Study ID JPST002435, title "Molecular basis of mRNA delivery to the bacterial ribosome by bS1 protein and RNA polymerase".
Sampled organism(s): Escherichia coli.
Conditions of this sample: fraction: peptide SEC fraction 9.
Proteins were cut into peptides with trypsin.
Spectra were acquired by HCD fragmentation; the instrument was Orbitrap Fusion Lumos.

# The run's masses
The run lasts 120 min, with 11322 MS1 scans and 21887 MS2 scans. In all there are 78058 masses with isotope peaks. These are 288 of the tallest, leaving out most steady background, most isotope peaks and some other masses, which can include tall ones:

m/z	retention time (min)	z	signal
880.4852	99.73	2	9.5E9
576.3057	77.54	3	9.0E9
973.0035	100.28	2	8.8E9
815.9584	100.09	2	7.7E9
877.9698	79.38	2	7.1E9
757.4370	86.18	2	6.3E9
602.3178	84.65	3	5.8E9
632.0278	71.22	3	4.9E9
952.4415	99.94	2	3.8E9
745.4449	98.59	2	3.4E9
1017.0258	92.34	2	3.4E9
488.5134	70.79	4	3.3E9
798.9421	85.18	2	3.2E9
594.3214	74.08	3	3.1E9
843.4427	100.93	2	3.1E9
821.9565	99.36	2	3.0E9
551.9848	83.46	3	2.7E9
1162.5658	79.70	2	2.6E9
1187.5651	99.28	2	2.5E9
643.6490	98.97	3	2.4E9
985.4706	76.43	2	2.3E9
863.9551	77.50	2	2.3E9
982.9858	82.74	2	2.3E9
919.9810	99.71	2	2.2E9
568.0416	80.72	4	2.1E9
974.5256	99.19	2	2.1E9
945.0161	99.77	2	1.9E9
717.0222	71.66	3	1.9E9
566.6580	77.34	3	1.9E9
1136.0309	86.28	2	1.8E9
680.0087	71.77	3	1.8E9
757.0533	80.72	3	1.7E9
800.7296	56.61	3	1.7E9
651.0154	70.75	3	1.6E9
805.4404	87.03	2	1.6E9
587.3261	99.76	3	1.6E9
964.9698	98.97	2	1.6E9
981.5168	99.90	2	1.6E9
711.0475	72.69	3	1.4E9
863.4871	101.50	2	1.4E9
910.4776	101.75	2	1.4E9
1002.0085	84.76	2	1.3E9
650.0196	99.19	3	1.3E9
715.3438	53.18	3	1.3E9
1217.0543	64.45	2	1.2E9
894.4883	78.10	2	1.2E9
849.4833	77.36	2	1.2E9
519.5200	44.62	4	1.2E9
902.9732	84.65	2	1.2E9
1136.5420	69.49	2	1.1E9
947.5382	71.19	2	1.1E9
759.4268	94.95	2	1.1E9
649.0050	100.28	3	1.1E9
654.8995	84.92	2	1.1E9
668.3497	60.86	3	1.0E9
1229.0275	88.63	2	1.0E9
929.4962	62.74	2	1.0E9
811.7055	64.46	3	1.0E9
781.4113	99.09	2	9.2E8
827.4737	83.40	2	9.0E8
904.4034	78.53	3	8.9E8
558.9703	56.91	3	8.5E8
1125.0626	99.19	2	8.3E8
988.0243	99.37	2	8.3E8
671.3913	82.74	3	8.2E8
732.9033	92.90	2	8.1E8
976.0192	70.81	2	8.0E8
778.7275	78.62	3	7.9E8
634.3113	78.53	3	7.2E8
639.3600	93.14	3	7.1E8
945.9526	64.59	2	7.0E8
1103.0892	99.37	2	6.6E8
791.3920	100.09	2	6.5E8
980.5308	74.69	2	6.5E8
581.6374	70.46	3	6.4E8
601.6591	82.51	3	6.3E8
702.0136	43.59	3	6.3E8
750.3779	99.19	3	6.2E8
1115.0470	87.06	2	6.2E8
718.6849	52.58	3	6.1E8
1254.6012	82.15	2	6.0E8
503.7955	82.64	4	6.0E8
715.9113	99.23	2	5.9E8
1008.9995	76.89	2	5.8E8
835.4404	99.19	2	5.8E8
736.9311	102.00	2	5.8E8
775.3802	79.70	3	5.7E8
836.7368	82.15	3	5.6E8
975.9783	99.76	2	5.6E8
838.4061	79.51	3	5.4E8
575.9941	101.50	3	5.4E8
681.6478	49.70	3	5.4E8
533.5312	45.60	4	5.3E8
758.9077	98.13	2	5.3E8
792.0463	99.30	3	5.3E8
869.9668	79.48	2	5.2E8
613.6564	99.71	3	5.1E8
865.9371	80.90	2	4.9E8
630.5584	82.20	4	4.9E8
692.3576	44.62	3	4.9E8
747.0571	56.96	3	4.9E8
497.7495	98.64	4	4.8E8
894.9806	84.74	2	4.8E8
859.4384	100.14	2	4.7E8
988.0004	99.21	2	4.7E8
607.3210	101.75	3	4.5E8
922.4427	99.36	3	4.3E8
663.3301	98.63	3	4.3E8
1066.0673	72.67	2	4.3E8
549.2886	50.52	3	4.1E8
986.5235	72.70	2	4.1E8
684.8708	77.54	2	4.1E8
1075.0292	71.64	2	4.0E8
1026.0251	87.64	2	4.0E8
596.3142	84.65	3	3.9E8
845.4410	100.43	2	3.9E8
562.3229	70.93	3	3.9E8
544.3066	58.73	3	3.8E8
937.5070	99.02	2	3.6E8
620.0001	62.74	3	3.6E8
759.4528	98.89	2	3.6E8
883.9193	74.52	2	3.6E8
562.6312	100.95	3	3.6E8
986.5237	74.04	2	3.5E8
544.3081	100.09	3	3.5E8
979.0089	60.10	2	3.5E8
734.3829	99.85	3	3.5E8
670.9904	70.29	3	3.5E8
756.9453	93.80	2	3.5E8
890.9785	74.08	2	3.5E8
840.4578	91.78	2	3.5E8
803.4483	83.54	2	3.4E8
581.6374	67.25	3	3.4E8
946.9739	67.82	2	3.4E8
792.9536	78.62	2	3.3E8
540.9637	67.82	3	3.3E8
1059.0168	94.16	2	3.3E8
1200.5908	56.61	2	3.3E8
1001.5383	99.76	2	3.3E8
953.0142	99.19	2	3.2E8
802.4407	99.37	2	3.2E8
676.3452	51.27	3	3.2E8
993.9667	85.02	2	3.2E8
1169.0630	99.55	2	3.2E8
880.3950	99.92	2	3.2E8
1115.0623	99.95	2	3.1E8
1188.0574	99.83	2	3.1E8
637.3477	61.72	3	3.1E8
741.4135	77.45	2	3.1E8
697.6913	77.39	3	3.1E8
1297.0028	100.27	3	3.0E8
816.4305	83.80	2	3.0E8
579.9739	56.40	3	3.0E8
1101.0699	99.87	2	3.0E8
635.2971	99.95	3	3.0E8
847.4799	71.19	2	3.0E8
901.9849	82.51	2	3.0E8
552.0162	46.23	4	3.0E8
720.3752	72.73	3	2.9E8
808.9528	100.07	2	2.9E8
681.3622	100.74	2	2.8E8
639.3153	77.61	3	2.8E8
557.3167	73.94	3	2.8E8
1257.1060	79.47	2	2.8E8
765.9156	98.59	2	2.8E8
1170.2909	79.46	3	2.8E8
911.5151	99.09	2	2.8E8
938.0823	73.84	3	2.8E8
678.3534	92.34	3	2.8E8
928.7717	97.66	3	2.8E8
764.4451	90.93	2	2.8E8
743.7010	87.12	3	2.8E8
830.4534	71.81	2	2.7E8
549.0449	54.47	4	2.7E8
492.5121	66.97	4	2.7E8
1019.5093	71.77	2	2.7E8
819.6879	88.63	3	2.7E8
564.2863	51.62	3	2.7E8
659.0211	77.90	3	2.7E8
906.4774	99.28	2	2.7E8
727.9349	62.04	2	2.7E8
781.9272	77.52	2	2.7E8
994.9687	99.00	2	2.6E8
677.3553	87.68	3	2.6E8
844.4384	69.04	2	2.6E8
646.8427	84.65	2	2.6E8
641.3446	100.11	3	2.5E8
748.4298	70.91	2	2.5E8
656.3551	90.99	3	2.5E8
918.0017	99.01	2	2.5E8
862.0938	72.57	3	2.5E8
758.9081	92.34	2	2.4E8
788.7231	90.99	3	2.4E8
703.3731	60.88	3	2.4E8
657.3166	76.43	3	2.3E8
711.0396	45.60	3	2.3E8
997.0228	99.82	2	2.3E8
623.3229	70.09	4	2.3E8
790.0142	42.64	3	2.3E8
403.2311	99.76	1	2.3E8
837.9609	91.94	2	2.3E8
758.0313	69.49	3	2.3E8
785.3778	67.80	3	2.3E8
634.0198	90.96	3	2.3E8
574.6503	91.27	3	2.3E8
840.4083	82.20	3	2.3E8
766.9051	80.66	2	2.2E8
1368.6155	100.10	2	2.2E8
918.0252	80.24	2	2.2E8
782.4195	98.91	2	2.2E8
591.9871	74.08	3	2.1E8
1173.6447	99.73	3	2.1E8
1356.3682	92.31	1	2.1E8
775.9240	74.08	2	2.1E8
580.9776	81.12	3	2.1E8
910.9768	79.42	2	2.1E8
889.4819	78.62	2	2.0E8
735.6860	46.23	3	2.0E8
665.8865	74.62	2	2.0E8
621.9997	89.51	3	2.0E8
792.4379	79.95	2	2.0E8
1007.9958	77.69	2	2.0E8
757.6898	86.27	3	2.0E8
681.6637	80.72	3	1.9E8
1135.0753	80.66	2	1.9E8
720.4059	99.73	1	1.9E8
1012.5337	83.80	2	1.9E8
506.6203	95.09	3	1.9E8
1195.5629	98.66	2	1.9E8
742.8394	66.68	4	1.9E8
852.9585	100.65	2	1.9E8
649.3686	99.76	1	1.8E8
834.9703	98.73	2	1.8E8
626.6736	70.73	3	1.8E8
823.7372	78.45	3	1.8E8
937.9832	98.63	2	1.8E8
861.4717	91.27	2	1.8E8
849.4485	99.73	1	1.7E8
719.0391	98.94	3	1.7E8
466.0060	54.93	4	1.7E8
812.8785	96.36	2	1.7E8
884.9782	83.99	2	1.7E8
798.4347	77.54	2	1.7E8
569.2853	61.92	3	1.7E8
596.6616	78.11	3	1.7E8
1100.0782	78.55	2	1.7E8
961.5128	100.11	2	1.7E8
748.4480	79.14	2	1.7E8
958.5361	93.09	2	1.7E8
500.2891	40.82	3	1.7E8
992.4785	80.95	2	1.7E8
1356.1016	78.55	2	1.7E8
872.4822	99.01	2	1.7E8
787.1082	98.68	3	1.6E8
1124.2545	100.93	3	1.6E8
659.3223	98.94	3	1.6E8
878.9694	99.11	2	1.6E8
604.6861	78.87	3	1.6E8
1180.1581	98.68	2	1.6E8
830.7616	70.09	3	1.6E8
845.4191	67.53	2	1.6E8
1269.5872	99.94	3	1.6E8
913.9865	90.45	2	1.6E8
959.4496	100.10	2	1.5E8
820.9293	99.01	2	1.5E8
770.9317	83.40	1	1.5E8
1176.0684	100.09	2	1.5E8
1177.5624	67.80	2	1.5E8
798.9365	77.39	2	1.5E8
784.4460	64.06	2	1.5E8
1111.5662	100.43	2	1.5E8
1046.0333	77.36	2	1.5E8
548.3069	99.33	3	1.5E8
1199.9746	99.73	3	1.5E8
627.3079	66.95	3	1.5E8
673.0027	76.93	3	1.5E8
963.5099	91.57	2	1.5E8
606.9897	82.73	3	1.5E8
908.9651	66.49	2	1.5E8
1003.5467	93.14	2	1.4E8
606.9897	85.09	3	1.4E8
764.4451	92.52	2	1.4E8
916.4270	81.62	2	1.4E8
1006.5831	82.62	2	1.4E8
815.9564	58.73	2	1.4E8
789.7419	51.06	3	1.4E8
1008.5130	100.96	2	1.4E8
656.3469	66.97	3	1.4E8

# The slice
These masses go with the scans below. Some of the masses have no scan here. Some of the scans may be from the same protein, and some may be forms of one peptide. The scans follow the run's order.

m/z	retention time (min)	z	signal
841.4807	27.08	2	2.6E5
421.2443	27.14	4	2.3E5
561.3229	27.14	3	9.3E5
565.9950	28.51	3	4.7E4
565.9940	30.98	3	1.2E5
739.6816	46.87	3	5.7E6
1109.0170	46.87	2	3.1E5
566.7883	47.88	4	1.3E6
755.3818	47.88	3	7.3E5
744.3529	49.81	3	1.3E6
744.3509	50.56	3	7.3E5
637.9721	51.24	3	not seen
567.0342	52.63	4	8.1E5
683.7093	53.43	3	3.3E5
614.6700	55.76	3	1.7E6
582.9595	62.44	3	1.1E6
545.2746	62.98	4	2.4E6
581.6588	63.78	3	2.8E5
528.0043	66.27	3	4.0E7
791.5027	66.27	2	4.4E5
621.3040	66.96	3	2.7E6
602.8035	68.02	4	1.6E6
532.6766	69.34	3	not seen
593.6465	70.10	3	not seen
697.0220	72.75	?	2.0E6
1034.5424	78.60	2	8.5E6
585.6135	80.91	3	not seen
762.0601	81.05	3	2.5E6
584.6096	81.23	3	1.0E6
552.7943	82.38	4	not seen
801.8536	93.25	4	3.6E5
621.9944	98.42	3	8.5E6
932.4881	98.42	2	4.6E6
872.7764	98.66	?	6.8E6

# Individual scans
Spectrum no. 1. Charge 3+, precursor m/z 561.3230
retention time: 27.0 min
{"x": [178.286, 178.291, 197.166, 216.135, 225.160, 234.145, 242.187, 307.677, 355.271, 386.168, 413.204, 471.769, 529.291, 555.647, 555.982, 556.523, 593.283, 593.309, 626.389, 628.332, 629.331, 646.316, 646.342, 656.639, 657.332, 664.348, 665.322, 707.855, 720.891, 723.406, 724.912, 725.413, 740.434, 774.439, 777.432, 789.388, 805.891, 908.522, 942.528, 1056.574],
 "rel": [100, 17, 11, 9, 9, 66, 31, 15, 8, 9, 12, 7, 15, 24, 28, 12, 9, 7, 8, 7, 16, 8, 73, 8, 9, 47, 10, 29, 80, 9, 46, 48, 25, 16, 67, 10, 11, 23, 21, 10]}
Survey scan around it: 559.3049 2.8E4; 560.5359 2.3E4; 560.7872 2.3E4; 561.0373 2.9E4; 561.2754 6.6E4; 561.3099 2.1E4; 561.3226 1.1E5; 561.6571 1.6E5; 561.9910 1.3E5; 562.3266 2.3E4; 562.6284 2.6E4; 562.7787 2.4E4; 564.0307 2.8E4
Matched peaks:
| m/z | ion |
|---|---|
| 216.135 | y2-H2O |
| 225.160 | b2-NH3 |
| 234.145 | y2 |
| 242.187 | b2 |
| 355.271 | b3 |
| 386.168 | internal-AAEN |
| 413.204 | internal-PLSD |
| 471.769 | y9²⁺ |
| 555.647 | precursor-NH3³⁺ |
| 555.982 | precursor-NH3³⁺+i |
| 593.309 | y11²⁺ |
| 626.389 | b6 |
| 628.332 | y6-H2O |
| 646.342 | y6 |
| 664.348 | y13²⁺ |
| 720.891 | y14²⁺ |
| 723.406 | b7-NH3 |
| 724.912 | b14²⁺ |
| 725.413 | b14²⁺+i |
| 740.434 | b7 |
| 774.439 | y7 |
| 777.432 | y15²⁺ |
| 908.522 | b9 |
| 942.528 | y9 |
| 1056.574 | y10 |
Match: KLIAAENPAKPLSDSK
How sure: 0.99
From: RNA polymerase sigma-54 factor (rpoN, P24255)

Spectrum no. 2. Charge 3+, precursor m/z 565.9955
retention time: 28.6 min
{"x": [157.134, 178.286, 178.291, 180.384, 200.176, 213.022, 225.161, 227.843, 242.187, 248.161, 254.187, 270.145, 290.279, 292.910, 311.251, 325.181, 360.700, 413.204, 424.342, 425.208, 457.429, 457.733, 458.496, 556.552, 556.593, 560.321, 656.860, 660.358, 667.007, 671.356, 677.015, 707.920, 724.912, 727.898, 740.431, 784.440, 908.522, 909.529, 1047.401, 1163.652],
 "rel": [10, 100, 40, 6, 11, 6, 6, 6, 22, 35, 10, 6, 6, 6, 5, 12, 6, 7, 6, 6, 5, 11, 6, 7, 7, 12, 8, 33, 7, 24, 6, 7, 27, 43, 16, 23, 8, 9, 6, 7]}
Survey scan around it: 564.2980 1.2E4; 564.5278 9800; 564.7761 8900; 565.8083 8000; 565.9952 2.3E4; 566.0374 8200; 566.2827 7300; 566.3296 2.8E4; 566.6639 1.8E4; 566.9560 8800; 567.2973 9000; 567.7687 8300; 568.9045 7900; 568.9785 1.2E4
Matched peaks: nothing assigned
Match: no reliable match

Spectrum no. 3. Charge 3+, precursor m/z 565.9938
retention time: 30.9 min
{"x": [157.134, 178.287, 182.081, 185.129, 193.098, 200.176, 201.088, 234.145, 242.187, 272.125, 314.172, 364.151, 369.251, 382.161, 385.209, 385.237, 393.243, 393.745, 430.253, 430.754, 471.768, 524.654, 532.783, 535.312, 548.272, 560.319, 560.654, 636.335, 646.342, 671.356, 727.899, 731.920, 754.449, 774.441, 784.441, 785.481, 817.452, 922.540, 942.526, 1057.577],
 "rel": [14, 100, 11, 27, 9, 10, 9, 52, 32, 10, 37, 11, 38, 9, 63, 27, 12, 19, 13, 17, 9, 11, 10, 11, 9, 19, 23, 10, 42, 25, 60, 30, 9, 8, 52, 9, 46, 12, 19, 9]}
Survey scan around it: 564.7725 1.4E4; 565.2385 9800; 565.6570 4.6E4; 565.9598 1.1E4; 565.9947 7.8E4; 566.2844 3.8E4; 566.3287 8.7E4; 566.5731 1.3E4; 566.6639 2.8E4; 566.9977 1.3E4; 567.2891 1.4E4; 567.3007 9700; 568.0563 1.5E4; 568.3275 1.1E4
Matched peaks:
| m/z | ion |
|---|---|
| 234.145 | y2 |
| 242.187 | b2 |
| 369.251 | internal-LIAA |
| 471.768 | y9²⁺ |
| 560.319 | precursor-NH3³⁺ |
| 560.654 | precursor-NH3³⁺+i |
| 646.342 | y6 |
| 671.356 | y13²⁺ |
| 727.899 | y14²⁺ |
| 731.920 | b14²⁺ |
| 754.449 | b7 |
| 774.441 | y7 |
| 784.441 | y15²⁺ |
| 922.540 | b9 |
| 942.526 | y9 |
Match: KLIAAE(+14.02)NPAKPLSDSK
How sure: 0.35
Runners-up: other (confidence 0.65)
From: RNA polymerase sigma-54 factor (rpoN, P24255), if the peptide is right

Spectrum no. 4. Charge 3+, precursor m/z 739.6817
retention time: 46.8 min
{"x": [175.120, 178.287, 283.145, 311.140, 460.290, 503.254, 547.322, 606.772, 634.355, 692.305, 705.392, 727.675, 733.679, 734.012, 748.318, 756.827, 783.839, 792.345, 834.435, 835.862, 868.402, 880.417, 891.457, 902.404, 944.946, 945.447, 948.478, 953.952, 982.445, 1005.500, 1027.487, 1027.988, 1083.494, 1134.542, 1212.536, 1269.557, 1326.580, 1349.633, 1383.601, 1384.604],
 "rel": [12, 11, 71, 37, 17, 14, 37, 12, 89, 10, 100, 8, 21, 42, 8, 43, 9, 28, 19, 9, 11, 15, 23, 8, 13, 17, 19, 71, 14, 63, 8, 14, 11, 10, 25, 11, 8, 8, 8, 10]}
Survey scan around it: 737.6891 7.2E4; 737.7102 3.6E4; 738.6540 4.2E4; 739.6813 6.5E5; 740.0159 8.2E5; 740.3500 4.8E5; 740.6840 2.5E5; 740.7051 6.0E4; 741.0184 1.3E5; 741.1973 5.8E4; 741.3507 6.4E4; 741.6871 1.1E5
Matched peaks:
| m/z | ion |
|---|---|
| 175.120 | y1 |
| 283.145 | a2 |
| 311.140 | b2 |
| 460.290 | y4 |
| 503.254 | y11²⁺ |
| 547.322 | y5 |
| 606.772 | b10²⁺ |
| 634.355 | y6 |
| 692.305 | b13²⁺ |
| 705.392 | y7 |
| 733.679 | precursor-H2O³⁺ |
| 734.012 | precursor-NH3³⁺ |
| 748.318 | b14-NH3²⁺ |
| 756.827 | b14²⁺ |
| 783.839 | b15-NH3²⁺ |
| 792.345 | b15²⁺ |
| 834.435 | y8 |
| 835.862 | b16²⁺ |
| 868.402 | b7 |
| 880.417 | y18²⁺ |
| 891.457 | y9 |
| 944.946 | y19-H2O²⁺ |
| 945.447 | y19-NH3²⁺ |
| 948.478 | y10 |
| 953.952 | y19²⁺ |
| 982.445 | b8 |
| 1005.500 | y11 |
| 1027.487 | y20²⁺ |
| 1027.988 | y20²⁺+i |
| 1083.494 | b9 |
| 1134.542 | y12 |
| 1212.536 | b10 |
| 1269.557 | b11 |
| 1326.580 | b12 |
| 1349.633 | y14 |
| 1383.601 | b13 |
| 1384.604 | b13+i |
Match: YFFSSHVNTEGGGEASSTAIR
How sure: 0.99
From: RNA polymerase sigma-54 factor (rpoN, P24255)

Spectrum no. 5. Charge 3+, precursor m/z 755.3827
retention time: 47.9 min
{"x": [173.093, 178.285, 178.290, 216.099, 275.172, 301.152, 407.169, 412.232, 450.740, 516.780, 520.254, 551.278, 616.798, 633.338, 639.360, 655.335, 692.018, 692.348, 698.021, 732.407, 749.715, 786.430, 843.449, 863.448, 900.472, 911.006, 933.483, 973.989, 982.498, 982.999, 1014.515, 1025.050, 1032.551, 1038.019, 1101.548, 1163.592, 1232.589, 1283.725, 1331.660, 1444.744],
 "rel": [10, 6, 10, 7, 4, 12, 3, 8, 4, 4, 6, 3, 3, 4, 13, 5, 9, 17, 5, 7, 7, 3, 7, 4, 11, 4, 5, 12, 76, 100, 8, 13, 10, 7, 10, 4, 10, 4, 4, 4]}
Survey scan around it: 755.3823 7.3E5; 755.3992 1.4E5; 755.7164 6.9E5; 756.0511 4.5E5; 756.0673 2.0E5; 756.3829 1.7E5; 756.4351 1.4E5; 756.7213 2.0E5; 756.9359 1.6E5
Matched peaks:
| m/z | ion |
|---|---|
| 173.093 | b2 |
| 275.172 | y2 |
| 301.152 | b3 |
| 407.169 | internal-PGDH |
| 412.232 | y3 |
| 450.740 | y9²⁺ |
| 516.780 | b10²⁺ |
| 520.254 | internal-PGDHI |
| 551.278 | y11²⁺ |
| 616.798 | y12²⁺ |
| 633.338 | internal-PGDHIL |
| 639.360 | y6 |
| 655.335 | y19³⁺ |
| 698.021 | y20³⁺ |
| 786.430 | y7 |
| 843.449 | y8 |
| 900.472 | y9 |
| 933.483 | b9 |
| 973.989 | y19-NH3²⁺ |
| 982.498 | y19²⁺ |
| 982.999 | y19²⁺+i |
| 1014.515 | y10 |
| 1032.551 | b10 |
| 1038.019 | y20-NH3²⁺ |
| 1101.548 | y11 |
| 1163.592 | b11 |
| 1232.589 | y12 |
| 1331.660 | y13 |
| 1444.744 | y14 |
Match: TAQPGDHILVMSNGGFGGIHQK
How sure: 0.99
From: UDP-N-acetylmuramate--L-alanyl-gamma-D-glutamyl-meso-2,6-diaminoheptandioate ligase (mpl, P37773)

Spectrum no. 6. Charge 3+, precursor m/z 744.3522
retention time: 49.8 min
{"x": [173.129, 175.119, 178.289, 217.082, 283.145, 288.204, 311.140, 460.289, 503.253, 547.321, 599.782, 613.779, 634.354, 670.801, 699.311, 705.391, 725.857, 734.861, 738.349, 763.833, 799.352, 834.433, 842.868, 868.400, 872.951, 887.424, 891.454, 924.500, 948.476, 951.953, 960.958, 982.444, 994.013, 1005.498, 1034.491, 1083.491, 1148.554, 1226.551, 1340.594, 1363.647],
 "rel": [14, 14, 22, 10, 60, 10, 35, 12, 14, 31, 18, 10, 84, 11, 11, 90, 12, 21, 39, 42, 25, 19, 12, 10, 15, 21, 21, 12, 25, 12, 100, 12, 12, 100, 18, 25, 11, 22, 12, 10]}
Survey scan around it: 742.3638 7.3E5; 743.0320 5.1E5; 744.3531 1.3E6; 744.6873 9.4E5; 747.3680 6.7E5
Compared with scan 4, the neutral mass is about 14.01 Da heavier. Shared peaks include that scan's y5, y6, y7, y8, y9, y10, y11 and y11²⁺. Shifted by that mass, divided by the ion's charge: scan 4's b10 to 1226.551, b10²⁺ to 613.779, b12 to 1340.594, b13²⁺ to 699.311, b14²⁺ to 763.833.
Matched peaks:
| m/z | ion |
|---|---|
| 175.119 | y1 |
| 283.145 | a2 |
| 288.204 | y2 |
| 311.140 | b2 |
| 460.289 | y4 |
| 503.253 | y11²⁺ |
| 547.321 | y5 |
| 613.779 | b10²⁺ |
| 634.354 | y6 |
| 670.801 | b12²⁺ |
| 699.311 | b13²⁺ |
| 705.391 | y7 |
| 738.349 | precursor-H2O³⁺ |
| 763.833 | b14²⁺ |
| 799.352 | b15²⁺ |
| 834.433 | y8 |
| 842.868 | b16²⁺ |
| 868.400 | b7 |
| 887.424 | y18²⁺ |
| 891.454 | y9 |
| 948.476 | y10 |
| 951.953 | y19-H2O²⁺ |
| 960.958 | y19²⁺ |
| 982.444 | b8 |
| 1005.498 | y11 |
| 1034.491 | y20²⁺ |
| 1083.491 | b9 |
| 1148.554 | y12 |
| 1226.551 | b10 |
| 1340.594 | b12 |
| 1363.647 | y14 |
Match: YFFSSHVNTE(+14.02)GGGEASSTAIR
How sure: 0.90
From: RNA polymerase sigma-54 factor (rpoN, P24255)

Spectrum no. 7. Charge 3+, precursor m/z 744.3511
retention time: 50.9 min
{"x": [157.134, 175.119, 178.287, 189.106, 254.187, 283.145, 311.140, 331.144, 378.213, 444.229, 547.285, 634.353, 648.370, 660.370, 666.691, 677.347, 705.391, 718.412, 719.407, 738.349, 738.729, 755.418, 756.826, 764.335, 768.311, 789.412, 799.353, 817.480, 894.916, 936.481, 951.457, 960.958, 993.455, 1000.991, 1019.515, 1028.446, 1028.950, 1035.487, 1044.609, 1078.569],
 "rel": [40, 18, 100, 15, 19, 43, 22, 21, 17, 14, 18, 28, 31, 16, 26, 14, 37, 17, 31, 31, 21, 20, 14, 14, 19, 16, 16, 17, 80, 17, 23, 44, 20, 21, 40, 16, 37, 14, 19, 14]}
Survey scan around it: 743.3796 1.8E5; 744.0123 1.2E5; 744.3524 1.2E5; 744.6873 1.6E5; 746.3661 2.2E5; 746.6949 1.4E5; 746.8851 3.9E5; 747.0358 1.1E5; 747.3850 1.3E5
Matched peaks:
| m/z | ion |
|---|---|
| 175.119 | y1 |
| 283.145 | a2 |
| 311.140 | b2 |
| 444.229 | y9-H2O²⁺ |
| 634.353 | y6 |
| 705.391 | y7 |
| 738.349 | precursor-H2O³⁺ |
| 799.353 | b15²⁺ |
| 960.958 | y19²⁺ |
| 1019.515 | y11 |
Match: YFFSSHVNTEGGGE(+14.02)ASSTAIR
How sure: 0.35
Runners-up: other (confidence 0.65)
From: RNA polymerase sigma-54 factor (rpoN, P24255), if the peptide is right

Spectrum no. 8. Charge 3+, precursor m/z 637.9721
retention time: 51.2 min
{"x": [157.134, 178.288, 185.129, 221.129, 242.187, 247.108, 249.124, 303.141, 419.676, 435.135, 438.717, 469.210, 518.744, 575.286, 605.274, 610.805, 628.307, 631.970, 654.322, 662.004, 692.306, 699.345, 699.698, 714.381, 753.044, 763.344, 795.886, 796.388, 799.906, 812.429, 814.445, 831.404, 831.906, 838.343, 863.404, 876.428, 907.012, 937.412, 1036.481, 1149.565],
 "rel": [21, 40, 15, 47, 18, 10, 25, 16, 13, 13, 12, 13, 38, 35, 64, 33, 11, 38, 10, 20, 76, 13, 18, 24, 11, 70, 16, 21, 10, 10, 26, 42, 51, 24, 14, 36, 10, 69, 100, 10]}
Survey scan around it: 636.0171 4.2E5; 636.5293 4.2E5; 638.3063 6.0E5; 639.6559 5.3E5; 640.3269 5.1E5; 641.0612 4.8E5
Matched peaks:
| m/z | ion |
|---|---|
| 157.134 | internal-IA-CO |
| 185.129 | internal-IA |
| 303.141 | y5²⁺ |
| 419.676 | b7²⁺ |
| 438.717 | y8²⁺ |
| 469.210 | b8²⁺ |
| 518.744 | b9²⁺ |
| 575.286 | b10²⁺ |
| 605.274 | y5 |
| 610.805 | b11²⁺ |
| 628.307 | y6-CH4SO |
| 631.970 | precursor-H2O³⁺ |
| 654.322 | b12²⁺ |
| 692.306 | y6 |
| 699.345 | y7-CH4SO |
| 763.344 | y7 |
| 795.886 | b15²⁺ |
| 796.388 | b15²⁺+i |
| 812.429 | y8-CH4SO |
| 838.343 | b7 |
| 876.428 | y8 |
| 937.412 | b8 |
| 1036.481 | b9 |
| 1149.565 | b10 |
Match: KGEM(+15.99)NFDVVIASPDAM(+15.99)R
How sure: 0.90
From: Large ribosomal subunit protein uL1 (rplA, P0A7L2)

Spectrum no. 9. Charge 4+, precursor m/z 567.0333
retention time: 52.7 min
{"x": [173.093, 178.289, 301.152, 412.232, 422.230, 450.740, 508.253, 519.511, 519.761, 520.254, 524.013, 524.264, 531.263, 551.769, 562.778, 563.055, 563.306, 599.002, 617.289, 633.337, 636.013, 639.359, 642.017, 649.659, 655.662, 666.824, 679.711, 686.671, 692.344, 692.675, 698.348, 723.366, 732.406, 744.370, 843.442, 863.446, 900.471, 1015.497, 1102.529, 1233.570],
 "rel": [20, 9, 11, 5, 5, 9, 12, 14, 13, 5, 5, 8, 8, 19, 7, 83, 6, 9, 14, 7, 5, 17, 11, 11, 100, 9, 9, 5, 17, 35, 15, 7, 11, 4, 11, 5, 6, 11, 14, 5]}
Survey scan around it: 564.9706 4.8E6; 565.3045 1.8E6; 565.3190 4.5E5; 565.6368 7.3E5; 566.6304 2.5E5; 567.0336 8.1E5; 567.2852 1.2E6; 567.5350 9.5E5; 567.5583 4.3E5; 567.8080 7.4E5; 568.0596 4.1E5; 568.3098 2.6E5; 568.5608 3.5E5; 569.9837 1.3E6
Relative to scan 5, the neutral mass is about 0.98 Da heavier. Shared peaks include scan 5's b2, b3, y3, y6, y8, y9 and y9²⁺. Moved by the same mass, divided by the ion's charge: that scan's y10 to 1015.497, y11 to 1102.529, y11²⁺ to 551.769, y12 to 1233.570, y12²⁺ to 617.289.
Matched peaks:
| m/z | ion |
|---|---|
| 173.093 | b2 |
| 301.152 | b3 |
| 412.232 | y3 |
| 422.230 | y8²⁺ |
| 450.740 | y9²⁺ |
| 508.253 | y10²⁺ |
| 520.254 | internal-PGDHI |
| 524.013 | y20⁴⁺ |
| 524.264 | y20⁴⁺+i |
| 551.769 | y11²⁺ |
| 562.778 | precursor-NH3⁴⁺ |
| 617.289 | y12²⁺ |
| 633.337 | internal-PGDHIL |
| 639.359 | y6 |
| 655.662 | y19³⁺ |
| 666.824 | y13²⁺ |
| 698.348 | y20³⁺ |
| 723.366 | y14²⁺ |
| 843.442 | y8 |
| 900.471 | y9 |
| 1015.497 | y10 |
| 1102.529 | y11 |
| 1233.570 | y12 |
Match: TAQPGDHILVMSN(+0.98)GGFGGIHQK
How sure: 0.99
From: UDP-N-acetylmuramate--L-alanyl-gamma-D-glutamyl-meso-2,6-diaminoheptandioate ligase (mpl, P37773)

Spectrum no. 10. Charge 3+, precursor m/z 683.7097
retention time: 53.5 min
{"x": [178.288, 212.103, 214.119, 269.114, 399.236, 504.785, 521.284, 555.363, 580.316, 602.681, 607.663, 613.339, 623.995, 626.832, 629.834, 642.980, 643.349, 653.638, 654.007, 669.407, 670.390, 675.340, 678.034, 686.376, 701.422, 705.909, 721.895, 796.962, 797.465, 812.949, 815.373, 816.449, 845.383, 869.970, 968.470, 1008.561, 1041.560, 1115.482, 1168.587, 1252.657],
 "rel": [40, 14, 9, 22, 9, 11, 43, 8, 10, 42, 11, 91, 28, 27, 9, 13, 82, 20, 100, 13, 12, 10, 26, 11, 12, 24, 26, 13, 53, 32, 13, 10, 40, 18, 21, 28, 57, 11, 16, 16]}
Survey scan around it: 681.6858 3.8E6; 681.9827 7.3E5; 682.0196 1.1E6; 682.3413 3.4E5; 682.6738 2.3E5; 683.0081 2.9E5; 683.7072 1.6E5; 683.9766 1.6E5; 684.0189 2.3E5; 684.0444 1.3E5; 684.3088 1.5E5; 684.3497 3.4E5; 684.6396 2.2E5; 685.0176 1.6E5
Matched peaks:
| m/z | ion |
|---|---|
| 399.236 | b7²⁺ |
| 504.785 | b9²⁺ |
| 521.284 | y10²⁺ |
| 555.363 | b5 |
| 626.832 | y12²⁺ |
| 669.407 | b6 |
| 678.034 | precursor-NH3³⁺ |
| 701.422 | y7 |
| 797.465 | b7 |
| 816.449 | y8 |
| 1008.561 | b9 |
| 1041.560 | y10 |
| 1252.657 | y12 |
Match: RAITLNQPNPQDGVDVLAK
How sure: 0.90
From: Nicotinate-nucleotide--dimethylbenzimidazole phosphoribosyltransferase (cobT, P36562)

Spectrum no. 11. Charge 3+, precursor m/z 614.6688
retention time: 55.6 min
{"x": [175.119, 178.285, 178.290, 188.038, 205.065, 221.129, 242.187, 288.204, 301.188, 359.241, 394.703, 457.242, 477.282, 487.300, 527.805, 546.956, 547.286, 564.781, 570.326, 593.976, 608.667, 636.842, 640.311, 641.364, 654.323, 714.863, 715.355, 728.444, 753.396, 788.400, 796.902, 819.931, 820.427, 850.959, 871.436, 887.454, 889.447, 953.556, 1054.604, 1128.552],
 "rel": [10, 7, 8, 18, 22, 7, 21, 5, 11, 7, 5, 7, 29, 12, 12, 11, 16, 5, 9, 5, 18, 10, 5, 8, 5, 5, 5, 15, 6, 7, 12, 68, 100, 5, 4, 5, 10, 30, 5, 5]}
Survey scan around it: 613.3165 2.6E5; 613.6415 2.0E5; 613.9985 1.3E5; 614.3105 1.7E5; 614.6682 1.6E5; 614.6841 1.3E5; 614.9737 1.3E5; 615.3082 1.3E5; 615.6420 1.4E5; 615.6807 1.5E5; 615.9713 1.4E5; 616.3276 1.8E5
Matched peaks:
| m/z | ion |
|---|---|
| 175.119 | y1 |
| 288.204 | y2 |
| 301.188 | a3 |
| 359.241 | y3 |
| 457.242 | b4 |
| 477.282 | y8²⁺ |
| 487.300 | y4 |
| 527.805 | y9²⁺ |
| 570.326 | b5 |
| 608.667 | precursor-H2O³⁺ |
| 636.842 | y11²⁺ |
| 641.364 | b6 |
| 728.444 | y6 |
| 788.400 | b7 |
| 871.436 | b8-H2O |
| 889.447 | b8 |
| 953.556 | y8 |
| 1054.604 | y9 |
Match: LSQQLAM(+15.99)TPQLQQAIR
How sure: 0.99
From: RNA polymerase sigma-54 factor (rpoN, P24255)

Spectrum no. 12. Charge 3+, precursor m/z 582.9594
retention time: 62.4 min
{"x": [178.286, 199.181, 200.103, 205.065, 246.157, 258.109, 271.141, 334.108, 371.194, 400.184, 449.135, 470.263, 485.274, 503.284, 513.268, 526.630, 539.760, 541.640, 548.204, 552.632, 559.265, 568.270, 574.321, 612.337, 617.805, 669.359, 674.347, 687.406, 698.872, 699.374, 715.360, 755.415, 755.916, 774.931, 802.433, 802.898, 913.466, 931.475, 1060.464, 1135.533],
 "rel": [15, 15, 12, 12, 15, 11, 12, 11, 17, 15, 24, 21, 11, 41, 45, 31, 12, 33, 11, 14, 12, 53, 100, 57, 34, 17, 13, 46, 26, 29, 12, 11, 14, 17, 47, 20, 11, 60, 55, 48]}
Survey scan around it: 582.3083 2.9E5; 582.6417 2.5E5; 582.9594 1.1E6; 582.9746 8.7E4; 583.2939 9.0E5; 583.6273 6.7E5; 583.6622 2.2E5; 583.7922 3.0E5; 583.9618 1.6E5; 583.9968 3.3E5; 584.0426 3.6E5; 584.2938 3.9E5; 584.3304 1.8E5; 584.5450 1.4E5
Matched peaks:
| m/z | ion |
|---|---|
| 200.103 | b3 |
| 205.065 | internal-GM(+15.99) |
| 258.109 | internal-GAE |
| 271.141 | b4 |
| 334.108 | internal-GM(+15.99)E |
| 371.194 | internal-GAEL |
| 400.184 | b5 |
| 449.135 | internal-GM(+15.99)ED |
| 485.274 | y4-H2O |
| 503.284 | y4 |
| 513.268 | b6 |
| 539.760 | y9²⁺ |
| 559.265 | y10-H2O²⁺ |
| 568.270 | y10²⁺ |
| 574.321 | y5 |
| 612.337 | b7 |
| 617.805 | y11²⁺ |
| 669.359 | b8 |
| 674.347 | y12²⁺ |
| 687.406 | y6 |
| 802.433 | y7 |
| 802.898 | y15²⁺ |
| 913.466 | y8-H2O |
| 931.475 | y8 |
| 1060.464 | b11 |
| 1135.533 | y10 |
Match: AAGAELVGM(+15.99)EDLADQIK
How sure: 0.99
From: Large ribosomal subunit protein uL1 (rplA, P0A7L2)

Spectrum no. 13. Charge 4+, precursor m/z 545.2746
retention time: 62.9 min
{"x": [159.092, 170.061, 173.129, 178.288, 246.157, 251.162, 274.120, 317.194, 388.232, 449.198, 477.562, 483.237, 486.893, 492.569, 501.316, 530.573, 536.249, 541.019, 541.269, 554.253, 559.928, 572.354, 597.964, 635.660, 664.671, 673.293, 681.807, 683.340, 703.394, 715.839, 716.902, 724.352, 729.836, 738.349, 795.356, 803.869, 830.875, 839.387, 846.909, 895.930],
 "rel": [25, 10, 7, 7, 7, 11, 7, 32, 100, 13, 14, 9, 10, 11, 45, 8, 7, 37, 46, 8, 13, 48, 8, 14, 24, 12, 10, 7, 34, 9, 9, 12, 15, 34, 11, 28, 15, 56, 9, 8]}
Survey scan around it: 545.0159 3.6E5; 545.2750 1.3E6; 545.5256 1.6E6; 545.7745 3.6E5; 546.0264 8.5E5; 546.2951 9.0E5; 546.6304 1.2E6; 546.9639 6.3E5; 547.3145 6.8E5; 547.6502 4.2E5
Matched peaks:
| m/z | ion |
|---|---|
| 159.092 | imm W |
| 246.157 | y2 |
| 251.162 | y5²⁺ |
| 274.120 | b2 |
| 317.194 | y3 |
| 388.232 | y4 |
| 492.569 | b13³⁺ |
| 501.316 | y5 |
| 536.249 | b14³⁺ |
| 541.019 | precursor-NH3⁴⁺ |
| 541.269 | precursor-NH3⁴⁺+i |
| 559.928 | b15³⁺ |
| 572.354 | y6 |
| 597.964 | y17³⁺ |
| 635.660 | y18³⁺ |
| 664.671 | y19³⁺ |
| 673.293 | b12-NH3²⁺ |
| 681.807 | b12²⁺ |
| 703.394 | y7 |
| 729.836 | b13-NH3²⁺ |
| 738.349 | b13²⁺ |
| 795.356 | b14-NH3²⁺ |
| 803.869 | b14²⁺ |
| 830.875 | b15-NH3²⁺ |
| 839.387 | b15²⁺ |
| 846.909 | y16²⁺ |
| 895.930 | b16²⁺ |
Match: WSLVGEHNMHNGLMAIAAAR
How sure: 0.99
From: UDP-N-acetylmuramate--L-alanyl-gamma-D-glutamyl-meso-2,6-diaminoheptandioate ligase (mpl, P37773)

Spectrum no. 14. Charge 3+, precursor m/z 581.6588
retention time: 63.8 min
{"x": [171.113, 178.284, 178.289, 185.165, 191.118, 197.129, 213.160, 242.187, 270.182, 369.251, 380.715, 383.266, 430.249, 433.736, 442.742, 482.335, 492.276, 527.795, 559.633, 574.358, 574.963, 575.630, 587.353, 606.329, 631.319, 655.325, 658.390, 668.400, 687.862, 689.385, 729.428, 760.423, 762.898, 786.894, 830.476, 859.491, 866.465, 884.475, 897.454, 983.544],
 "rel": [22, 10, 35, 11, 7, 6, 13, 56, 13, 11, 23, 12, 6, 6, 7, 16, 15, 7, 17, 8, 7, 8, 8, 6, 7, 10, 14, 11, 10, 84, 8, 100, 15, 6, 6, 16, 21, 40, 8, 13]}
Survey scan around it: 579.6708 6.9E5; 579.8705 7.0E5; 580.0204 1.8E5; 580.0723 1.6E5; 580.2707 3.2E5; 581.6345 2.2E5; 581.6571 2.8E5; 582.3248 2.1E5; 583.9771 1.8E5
Matched peaks:
| m/z | ion |
|---|---|
| 171.113 | b2 |
| 185.165 | internal-VL-CO |
| 213.160 | internal-VL |
| 242.187 | a3 |
| 270.182 | b3 |
| 369.251 | b4 |
| 380.715 | y8²⁺ |
| 383.266 | internal-AVVL |
| 430.249 | y9²⁺ |
| 482.335 | b5 |
| 574.358 | y6 |
| 631.319 | y13²⁺ |
| 668.400 | b7 |
| 687.862 | y14²⁺ |
| 689.385 | y7 |
| 760.423 | y8 |
| 859.491 | y9 |
| 866.465 | b9-H2O |
| 884.475 | b9 |
| 983.544 | b10 |
Match: VAVVLGESEVAN(+0.98)GTAVVK
How sure: 0.98
From: Histidine--tRNA ligase (hisS, P60908)

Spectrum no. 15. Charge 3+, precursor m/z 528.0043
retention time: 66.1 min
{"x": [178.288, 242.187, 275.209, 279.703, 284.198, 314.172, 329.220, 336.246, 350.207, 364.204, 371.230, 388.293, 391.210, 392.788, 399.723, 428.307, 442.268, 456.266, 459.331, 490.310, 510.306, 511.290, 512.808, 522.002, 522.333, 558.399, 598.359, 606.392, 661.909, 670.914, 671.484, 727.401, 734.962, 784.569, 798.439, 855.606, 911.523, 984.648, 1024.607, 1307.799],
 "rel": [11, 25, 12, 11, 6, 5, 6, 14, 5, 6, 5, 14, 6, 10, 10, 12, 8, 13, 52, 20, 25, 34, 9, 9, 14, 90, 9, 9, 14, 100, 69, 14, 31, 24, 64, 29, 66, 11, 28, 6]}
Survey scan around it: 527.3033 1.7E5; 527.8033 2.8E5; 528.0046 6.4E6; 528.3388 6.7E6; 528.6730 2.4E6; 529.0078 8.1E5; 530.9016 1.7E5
Matched peaks:
| m/z | ion |
|---|---|
| 242.187 | b2 |
| 275.209 | y2 |
| 279.703 | y5²⁺ |
| 284.198 | internal-LVA |
| 314.172 | internal-LEA |
| 336.246 | y6²⁺ |
| 364.204 | b6²⁺ |
| 371.230 | b3 |
| 388.293 | y3 |
| 391.210 | b7-NH3²⁺ |
| 392.788 | y7²⁺ |
| 399.723 | b7²⁺ |
| 428.307 | y8²⁺ |
| 456.266 | b8²⁺ |
| 459.331 | y4 |
| 490.310 | y13³⁺ |
| 512.808 | b9²⁺ |
| 522.002 | precursor-H2O³⁺ |
| 522.333 | precursor-NH3³⁺ |
| 558.399 | y5 |
| 598.359 | b5 |
| 606.392 | y11²⁺ |
| 661.909 | y12-H2O²⁺ |
| 670.914 | y12²⁺ |
| 671.484 | y6 |
| 727.401 | b6 |
| 734.962 | y13²⁺ |
| 784.569 | y7 |
| 798.439 | b7 |
| 855.606 | y8 |
| 911.523 | b8 |
| 984.648 | y9 |
| 1024.607 | b9 |
| 1307.799 | b12 |
Match: LKENLEALLVALKK
How sure: 0.99
From: Large ribosomal subunit protein uL1 (rplA, P0A7L2)

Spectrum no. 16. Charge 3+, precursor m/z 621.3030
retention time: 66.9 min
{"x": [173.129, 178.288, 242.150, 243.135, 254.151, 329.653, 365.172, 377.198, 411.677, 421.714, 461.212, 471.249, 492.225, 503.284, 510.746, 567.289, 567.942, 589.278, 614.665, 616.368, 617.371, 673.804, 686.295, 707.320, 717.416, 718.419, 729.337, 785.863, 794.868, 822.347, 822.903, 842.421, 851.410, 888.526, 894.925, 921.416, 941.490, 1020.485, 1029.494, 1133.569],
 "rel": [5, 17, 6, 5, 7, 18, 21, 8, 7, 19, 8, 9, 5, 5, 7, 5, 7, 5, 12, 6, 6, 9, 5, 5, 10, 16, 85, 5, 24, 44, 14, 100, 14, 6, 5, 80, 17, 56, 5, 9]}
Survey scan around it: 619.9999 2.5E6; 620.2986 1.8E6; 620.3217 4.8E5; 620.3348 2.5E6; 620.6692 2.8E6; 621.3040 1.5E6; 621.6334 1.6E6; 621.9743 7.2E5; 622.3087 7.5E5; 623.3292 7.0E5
Matched peaks:
| m/z | ion |
|---|---|
| 254.151 | internal-IAS(-18.01) |
| 329.653 | y6²⁺ |
| 365.172 | y7²⁺ |
| 377.198 | y3 |
| 411.677 | b7²⁺ |
| 421.714 | y8²⁺ |
| 461.212 | b8²⁺ |
| 471.249 | y9²⁺ |
| 492.225 | y4 |
| 510.746 | b9²⁺ |
| 567.289 | b10²⁺ |
| 589.278 | y5 |
| 707.320 | b6 |
| 729.337 | y7 |
| 822.347 | b7 |
| 842.421 | y8 |
| 921.416 | b8 |
| 941.490 | y9 |
| 1020.485 | b9 |
| 1133.569 | b10 |
Match: KGEMNFDVVIAS(-18.01)PDAMR
How sure: 0.90
From: Large ribosomal subunit protein uL1 (rplA, P0A7L2)

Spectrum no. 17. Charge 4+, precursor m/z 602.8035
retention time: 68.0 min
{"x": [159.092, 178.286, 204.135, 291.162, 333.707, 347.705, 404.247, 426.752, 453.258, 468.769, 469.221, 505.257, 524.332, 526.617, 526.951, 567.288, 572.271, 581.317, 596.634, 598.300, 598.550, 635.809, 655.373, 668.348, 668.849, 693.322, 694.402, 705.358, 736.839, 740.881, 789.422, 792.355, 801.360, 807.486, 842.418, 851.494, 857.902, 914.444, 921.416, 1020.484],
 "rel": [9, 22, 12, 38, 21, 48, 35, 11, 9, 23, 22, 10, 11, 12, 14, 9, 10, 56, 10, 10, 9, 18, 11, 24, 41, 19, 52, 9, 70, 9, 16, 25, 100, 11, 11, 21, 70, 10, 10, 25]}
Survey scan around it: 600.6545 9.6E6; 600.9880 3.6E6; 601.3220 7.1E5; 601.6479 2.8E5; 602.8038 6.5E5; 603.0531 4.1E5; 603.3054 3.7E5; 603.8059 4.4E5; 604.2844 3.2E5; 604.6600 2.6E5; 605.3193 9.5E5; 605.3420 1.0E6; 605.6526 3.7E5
Matched peaks:
| m/z | ion |
|---|---|
| 159.092 | imm W |
| 204.135 | y2 |
| 291.162 | b5²⁺ |
| 347.705 | b6²⁺ |
| 404.247 | b7²⁺ |
| 453.258 | b4 |
| 468.769 | b8²⁺ |
| 572.271 | y15³⁺ |
| 581.317 | b5 |
| 598.300 | precursor-H2O⁴⁺ |
| 598.550 | precursor-NH3⁴⁺ |
| 635.809 | y11²⁺ |
| 693.322 | y12²⁺ |
| 694.402 | b6 |
| 705.358 | y6 |
| 736.839 | y13²⁺ |
| 792.355 | y14-H2O²⁺ |
| 801.360 | y14²⁺ |
| 807.486 | b7 |
| 842.418 | y7 |
| 857.902 | y15²⁺ |
| 914.444 | y16²⁺ |
Match: ARPQQILESDAEDIHSWVEGK
How sure: 0.99
From: Argininosuccinate lyase (argH, Q8X730)

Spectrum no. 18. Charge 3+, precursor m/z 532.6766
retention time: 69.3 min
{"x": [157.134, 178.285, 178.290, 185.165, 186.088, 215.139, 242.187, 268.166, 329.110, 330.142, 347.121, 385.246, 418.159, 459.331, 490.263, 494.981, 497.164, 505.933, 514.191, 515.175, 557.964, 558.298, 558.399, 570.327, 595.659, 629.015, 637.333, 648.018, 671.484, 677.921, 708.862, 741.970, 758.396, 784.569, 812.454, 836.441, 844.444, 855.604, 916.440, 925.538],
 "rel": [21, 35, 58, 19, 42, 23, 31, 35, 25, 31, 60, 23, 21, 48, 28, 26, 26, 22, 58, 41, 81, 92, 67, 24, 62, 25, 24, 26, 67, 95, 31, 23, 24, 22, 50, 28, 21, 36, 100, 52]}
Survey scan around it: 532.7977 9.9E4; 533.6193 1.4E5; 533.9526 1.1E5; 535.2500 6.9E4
Against scan 15, the neutral mass is about 14.02 Da heavier. The peaks in common include scan 15's b2, y4, y5, y6, y7 and y8. Moved by the same mass, divided by the ion's charge: that scan's b3 to 385.246, b7 to 812.454, b8 to 925.538, y12²⁺ to 677.921, y13²⁺ to 741.970.
Matched peaks:
| m/z | ion |
|---|---|
| 242.187 | b2 |
| 385.246 | b3 |
| 459.331 | y4 |
| 494.981 | y13³⁺ |
| 558.399 | y5 |
| 671.484 | y6 |
| 677.921 | y12²⁺ |
| 741.970 | y13²⁺ |
| 784.569 | y7 |
| 812.454 | b7 |
| 855.604 | y8 |
| 925.538 | b8 |
Match: LKE(+14.02)NLEALLVALKK
How sure: 0.70
Runners-up: LKENLE(+14.02)ALLVALKK (confidence 0.15)
The site of the modification is ambiguous.
From: Large ribosomal subunit protein uL1 (rplA, P0A7L2)

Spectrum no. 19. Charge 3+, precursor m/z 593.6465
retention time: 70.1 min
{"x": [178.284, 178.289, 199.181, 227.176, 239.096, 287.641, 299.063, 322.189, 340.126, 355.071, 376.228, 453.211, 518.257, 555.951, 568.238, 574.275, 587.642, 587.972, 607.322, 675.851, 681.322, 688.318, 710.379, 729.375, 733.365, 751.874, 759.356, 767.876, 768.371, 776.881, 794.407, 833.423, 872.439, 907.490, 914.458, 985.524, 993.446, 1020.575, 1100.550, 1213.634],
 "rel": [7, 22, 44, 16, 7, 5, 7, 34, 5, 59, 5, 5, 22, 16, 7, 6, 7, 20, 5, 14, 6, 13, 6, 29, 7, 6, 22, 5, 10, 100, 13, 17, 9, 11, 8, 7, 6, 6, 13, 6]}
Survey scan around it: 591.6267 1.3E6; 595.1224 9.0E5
Matched peaks:
| m/z | ion |
|---|---|
| 199.181 | a2 |
| 227.176 | b2 |
| 287.641 | y4²⁺ |
| 322.189 | y2 |
| 340.126 | internal-SDH |
| 453.211 | internal-ISDH |
| 518.257 | y13³⁺ |
| 555.951 | y14³⁺ |
| 574.275 | y4 |
| 587.642 | precursor-H2O³⁺ |
| 587.972 | precursor-NH3³⁺ |
| 607.322 | y10²⁺ |
| 675.851 | y11²⁺ |
| 688.318 | y5 |
| 729.375 | b13²⁺ |
| 733.365 | y12²⁺ |
| 759.356 | y6 |
| 767.876 | y13-H2O²⁺ |
| 768.371 | y13-NH3²⁺ |
| 776.881 | y13²⁺ |
| 794.407 | b7 |
| 833.423 | y14²⁺ |
| 872.439 | y7 |
| 907.490 | b8 |
| 985.524 | y8 |
| 1020.575 | b9 |
| 1100.550 | y9 |
| 1213.634 | y10 |
Match: IISDHLDLLANHDFR
How sure: 0.99
From: RNA polymerase sigma-54 factor (rpoN, P24255)

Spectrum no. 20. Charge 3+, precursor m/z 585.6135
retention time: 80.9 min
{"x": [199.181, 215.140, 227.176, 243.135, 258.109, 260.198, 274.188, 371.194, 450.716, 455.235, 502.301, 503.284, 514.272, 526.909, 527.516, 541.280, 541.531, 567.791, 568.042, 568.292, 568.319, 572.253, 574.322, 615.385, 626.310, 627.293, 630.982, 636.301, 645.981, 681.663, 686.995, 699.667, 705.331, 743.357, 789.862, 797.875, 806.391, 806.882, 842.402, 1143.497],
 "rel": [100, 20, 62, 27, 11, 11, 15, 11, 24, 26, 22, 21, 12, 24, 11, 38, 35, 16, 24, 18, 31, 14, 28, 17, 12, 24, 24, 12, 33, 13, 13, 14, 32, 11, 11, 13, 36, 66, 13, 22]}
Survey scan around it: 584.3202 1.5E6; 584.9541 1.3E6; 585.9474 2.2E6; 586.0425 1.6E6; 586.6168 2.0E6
Matched peaks:
| m/z | ion |
|---|---|
| 258.109 | internal-GAE |
| 260.198 | y2 |
| 371.194 | internal-GAEL |
| 503.284 | y4 |
| 572.253 | y10²⁺ |
| 574.322 | y5 |
| 797.875 | y15-H2O²⁺ |
| 806.882 | y15²⁺ |
| 842.402 | y16²⁺ |
| 1143.497 | y10 |
Match: AAGAELVGMEDLADQIK with an aluminium ion in place of three protons (+23.958 Da); the site is not settled
How sure: 0.40
Runners-up: other (confidence 0.60)
From: Large ribosomal subunit protein uL1 (rplA, P0A7L2), if the peptide is right

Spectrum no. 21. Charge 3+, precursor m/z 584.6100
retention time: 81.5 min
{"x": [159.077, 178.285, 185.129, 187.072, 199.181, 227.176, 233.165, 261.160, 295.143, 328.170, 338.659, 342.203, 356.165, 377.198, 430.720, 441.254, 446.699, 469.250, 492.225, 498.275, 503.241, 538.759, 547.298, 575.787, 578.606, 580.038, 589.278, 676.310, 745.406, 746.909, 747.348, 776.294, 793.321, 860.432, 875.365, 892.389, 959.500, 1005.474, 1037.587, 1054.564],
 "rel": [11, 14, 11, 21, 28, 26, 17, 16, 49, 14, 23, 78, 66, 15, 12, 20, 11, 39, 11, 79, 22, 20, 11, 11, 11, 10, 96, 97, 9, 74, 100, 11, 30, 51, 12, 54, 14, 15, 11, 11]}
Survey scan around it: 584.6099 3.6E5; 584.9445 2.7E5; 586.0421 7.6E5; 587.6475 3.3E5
Compared with scan 16, this peptide measures about 110.08 Da lighter. Shared peaks include scan 16's y3, y4 and y5.
Matched peaks:
| m/z | ion |
|---|---|
| 159.077 | a2 |
| 185.129 | internal-IA |
| 187.072 | b2 |
| 295.143 | y5²⁺ |
| 338.659 | y6²⁺ |
| 377.198 | y3 |
| 430.720 | y8²⁺ |
| 492.225 | y4 |
| 578.606 | precursor-H2O³⁺ |
| 589.278 | y5 |
| 676.310 | y6 |
| 747.348 | y7 |
| 776.294 | b7-NH3 |
| 793.321 | b7 |
| 860.432 | y8 |
| 875.365 | b8-NH3 |
| 892.389 | b8 |
| 959.500 | y9 |
| 1005.474 | b9 |
Match: GEMNFDVVIASPDAMR
How sure: 0.99
From: Large ribosomal subunit protein uL1 (rplA, P0A7L2)

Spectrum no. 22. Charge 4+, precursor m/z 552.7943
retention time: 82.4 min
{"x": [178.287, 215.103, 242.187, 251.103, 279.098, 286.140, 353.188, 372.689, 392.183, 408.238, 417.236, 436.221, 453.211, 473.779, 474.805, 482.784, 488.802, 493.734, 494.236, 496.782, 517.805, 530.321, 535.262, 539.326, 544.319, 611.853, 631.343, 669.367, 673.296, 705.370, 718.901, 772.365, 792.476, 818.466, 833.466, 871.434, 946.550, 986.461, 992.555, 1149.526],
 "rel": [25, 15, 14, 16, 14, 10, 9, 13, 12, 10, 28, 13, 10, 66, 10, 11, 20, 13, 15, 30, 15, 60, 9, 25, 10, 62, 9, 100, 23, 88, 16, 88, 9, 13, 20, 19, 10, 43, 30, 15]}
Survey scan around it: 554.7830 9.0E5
Matched peaks:
| m/z | ion |
|---|---|
| 215.103 | internal-VD |
| 242.187 | internal-IK |
| 251.103 | internal-DY-CO |
| 279.098 | internal-DY |
| 353.188 | y6²⁺ |
| 392.183 | internal-DYL |
| 408.238 | y10³⁺ |
| 417.236 | y7²⁺ |
| 436.221 | b8²⁺ |
| 453.211 | b4 |
| 473.779 | y8²⁺ |
| 493.734 | b9²⁺ |
| 494.236 | b9²⁺+i |
| 530.321 | y9²⁺ |
| 611.853 | y10²⁺ |
| 669.367 | y11²⁺ |
| 673.296 | b6 |
| 705.370 | y6 |
| 718.901 | y12²⁺ |
| 772.365 | b7 |
| 833.466 | y7 |
| 871.434 | b8 |
| 946.550 | y8 |
| 986.461 | b9 |
| 1149.526 | b10 |
Match: DSLHYGVVDYLIKPFQASR
How sure: 0.99
From: Transcriptional regulatory protein DcuR (dcuR, P0AD02)

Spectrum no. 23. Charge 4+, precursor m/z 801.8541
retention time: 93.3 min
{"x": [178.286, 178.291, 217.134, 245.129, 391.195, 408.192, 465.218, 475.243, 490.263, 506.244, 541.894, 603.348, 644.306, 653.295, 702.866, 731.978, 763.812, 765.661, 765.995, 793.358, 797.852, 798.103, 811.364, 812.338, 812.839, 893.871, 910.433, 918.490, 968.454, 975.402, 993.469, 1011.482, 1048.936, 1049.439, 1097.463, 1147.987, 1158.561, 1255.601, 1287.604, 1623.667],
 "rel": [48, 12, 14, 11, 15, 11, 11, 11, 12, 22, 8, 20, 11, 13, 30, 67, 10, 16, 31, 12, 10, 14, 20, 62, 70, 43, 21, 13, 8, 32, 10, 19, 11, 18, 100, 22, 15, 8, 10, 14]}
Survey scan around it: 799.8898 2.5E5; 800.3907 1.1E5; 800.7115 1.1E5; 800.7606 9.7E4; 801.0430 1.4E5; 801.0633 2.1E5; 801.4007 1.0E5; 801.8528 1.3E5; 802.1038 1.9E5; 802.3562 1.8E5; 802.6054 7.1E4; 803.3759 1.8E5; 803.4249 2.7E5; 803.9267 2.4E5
Matched peaks:
| m/z | ion |
|---|---|
| 217.134 | internal-PF-CO |
| 245.129 | internal-PF |
| 408.192 | internal-PFY |
| 475.243 | y3 |
| 541.894 | y12³⁺ |
| 653.295 | b6 |
| 731.978 | y16³⁺ |
| 763.812 | y11²⁺ |
| 765.661 | y17³⁺ |
| 765.995 | y17³⁺+i |
| 793.358 | b8-H2O |
| 811.364 | b8 |
| 812.338 | y12²⁺ |
| 812.839 | y12²⁺+i |
| 893.871 | y13²⁺ |
| 910.433 | b9 |
| 975.402 | y14²⁺ |
| 993.469 | b10-H2O |
| 1011.482 | b10 |
| 1048.936 | y15²⁺ |
| 1049.439 | y15²⁺+i |
| 1097.463 | y16²⁺ |
| 1147.987 | y17²⁺ |
| 1255.601 | b12 |
| 1623.667 | y12 |
Match: YGFDAVSAVTPFYYPFSFEEHC(+57.02)DHYR
How sure: 0.90
From: N-acetylneuraminate lyase (nanA, P0A6L5)

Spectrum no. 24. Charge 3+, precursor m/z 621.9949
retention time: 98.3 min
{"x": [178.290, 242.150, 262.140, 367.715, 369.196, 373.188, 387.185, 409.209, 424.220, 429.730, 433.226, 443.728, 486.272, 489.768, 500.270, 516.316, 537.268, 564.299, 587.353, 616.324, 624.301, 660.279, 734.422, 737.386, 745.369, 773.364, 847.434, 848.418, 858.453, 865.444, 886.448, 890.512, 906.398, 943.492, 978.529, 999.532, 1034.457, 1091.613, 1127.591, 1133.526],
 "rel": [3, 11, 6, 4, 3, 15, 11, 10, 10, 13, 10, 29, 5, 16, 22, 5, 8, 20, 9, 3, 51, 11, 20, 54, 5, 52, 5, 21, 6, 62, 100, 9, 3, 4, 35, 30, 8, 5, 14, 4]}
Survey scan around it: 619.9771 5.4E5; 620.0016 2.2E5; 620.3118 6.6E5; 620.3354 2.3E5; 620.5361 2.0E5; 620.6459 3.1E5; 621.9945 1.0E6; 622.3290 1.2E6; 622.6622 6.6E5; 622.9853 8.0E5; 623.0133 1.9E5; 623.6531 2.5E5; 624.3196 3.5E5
Matched peaks:
| m/z | ion |
|---|---|
| 242.150 | internal-IQ |
| 262.140 | y2 |
| 369.196 | y6²⁺ |
| 387.185 | b6²⁺ |
| 409.209 | y3 |
| 424.220 | y7-H2O²⁺ |
| 433.226 | y7²⁺ |
| 443.728 | b7²⁺ |
| 489.768 | y8²⁺ |
| 500.270 | b8²⁺ |
| 537.268 | y4 |
| 564.299 | b9²⁺ |
| 616.324 | precursor-NH3³⁺ |
| 624.301 | y5 |
| 660.279 | b5 |
| 737.386 | y6 |
| 745.369 | a6 |
| 773.364 | b6 |
| 847.434 | y7-H2O |
| 848.418 | y7-NH3 |
| 858.453 | a7 |
| 865.444 | y7 |
| 886.448 | b7 |
| 978.529 | y8 |
| 999.532 | b8 |
| 1091.613 | y9 |
| 1127.591 | b9 |
Match: DLRDC(+57.02)LLIQLSQFDK
How sure: 0.99
From: RNA polymerase sigma-54 factor (rpoN, P24255)

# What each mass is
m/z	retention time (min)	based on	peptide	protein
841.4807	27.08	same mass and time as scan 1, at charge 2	KLIAAENPAKPLSDSK	rpoN
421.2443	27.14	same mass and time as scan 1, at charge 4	KLIAAENPAKPLSDSK	rpoN
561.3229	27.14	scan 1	KLIAAENPAKPLSDSK	rpoN
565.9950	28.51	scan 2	unassigned	-
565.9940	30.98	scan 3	KLIAAE(+14.02)NPAKPLSDSK (only a guess)	rpoN, if the peptide is right
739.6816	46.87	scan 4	YFFSSHVNTEGGGEASSTAIR	rpoN
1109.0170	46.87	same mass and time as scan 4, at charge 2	YFFSSHVNTEGGGEASSTAIR	rpoN
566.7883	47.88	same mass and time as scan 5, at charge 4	TAQPGDHILVMSNGGFGGIHQK	mpl
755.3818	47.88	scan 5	TAQPGDHILVMSNGGFGGIHQK	mpl
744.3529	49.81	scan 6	YFFSSHVNTE(+14.02)GGGEASSTAIR	rpoN
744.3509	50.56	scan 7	YFFSSHVNTEGGGE(+14.02)ASSTAIR (only a guess)	rpoN, if the peptide is right
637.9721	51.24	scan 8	KGEM(+15.99)NFDVVIASPDAM(+15.99)R	rplA
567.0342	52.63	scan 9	TAQPGDHILVMSN(+0.98)GGFGGIHQK	mpl
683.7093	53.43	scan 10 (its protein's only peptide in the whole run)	RAITLNQPNPQDGVDVLAK	cobT (rests on one peptide)
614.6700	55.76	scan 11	LSQQLAM(+15.99)TPQLQQAIR	rpoN
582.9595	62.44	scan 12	AAGAELVGM(+15.99)EDLADQIK	rplA
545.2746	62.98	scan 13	WSLVGEHNMHNGLMAIAAAR	mpl
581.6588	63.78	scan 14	VAVVLGESEVAN(+0.98)GTAVVK	hisS
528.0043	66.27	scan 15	LKENLEALLVALKK	rplA
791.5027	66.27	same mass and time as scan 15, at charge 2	LKENLEALLVALKK	rplA
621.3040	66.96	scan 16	KGEMNFDVVIAS(-18.01)PDAMR	rplA
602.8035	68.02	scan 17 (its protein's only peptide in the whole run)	ARPQQILESDAEDIHSWVEGK	argH (rests on one peptide)
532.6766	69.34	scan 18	LKE(+14.02)NLEALLVALKK (site uncertain)	rplA
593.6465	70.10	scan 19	IISDHLDLLANHDFR	rpoN
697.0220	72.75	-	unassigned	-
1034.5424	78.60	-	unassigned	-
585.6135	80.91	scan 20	AAGAELVGMEDLADQIK with an aluminium ion in place of three protons (+23.958 Da); the site is not settled (only a guess)	rplA, if the peptide is right
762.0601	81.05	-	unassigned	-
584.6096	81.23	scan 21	GEMNFDVVIASPDAMR	rplA
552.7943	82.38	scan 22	DSLHYGVVDYLIKPFQASR	dcuR
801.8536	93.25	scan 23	YGFDAVSAVTPFYYPFSFEEHC(+57.02)DHYR	nanA
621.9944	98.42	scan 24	DLRDC(+57.02)LLIQLSQFDK	rpoN
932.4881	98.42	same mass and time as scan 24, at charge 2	DLRDC(+57.02)LLIQLSQFDK	rpoN
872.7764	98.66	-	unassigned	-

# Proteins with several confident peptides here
- Scans 1, 4, 6, 11, 19 and 24: 5 peptides of RNA polymerase sigma-54 factor (rpoN, P24255). These scans cover residues 9-24, 194-208, 219-233, 401-421 and 426-441 of its 477 residues. Scans 3 and 7 may belong here too.
- Scans 5, 9 and 13: 2 peptides of UDP-N-acetylmuramate--L-alanyl-gamma-D-glutamyl-meso-2,6-diaminoheptandioate ligase (mpl, P37773). These scans cover residues 273-292 and 423-444 of its 457 residues.
- Scans 8, 12, 15, 16, 18 and 21: 4 peptides of Large ribosomal subunit protein uL1 (rplA, P0A7L2). These scans cover residues 89-122 and 185-198 of its 234 residues. Scan 20 may belong here too.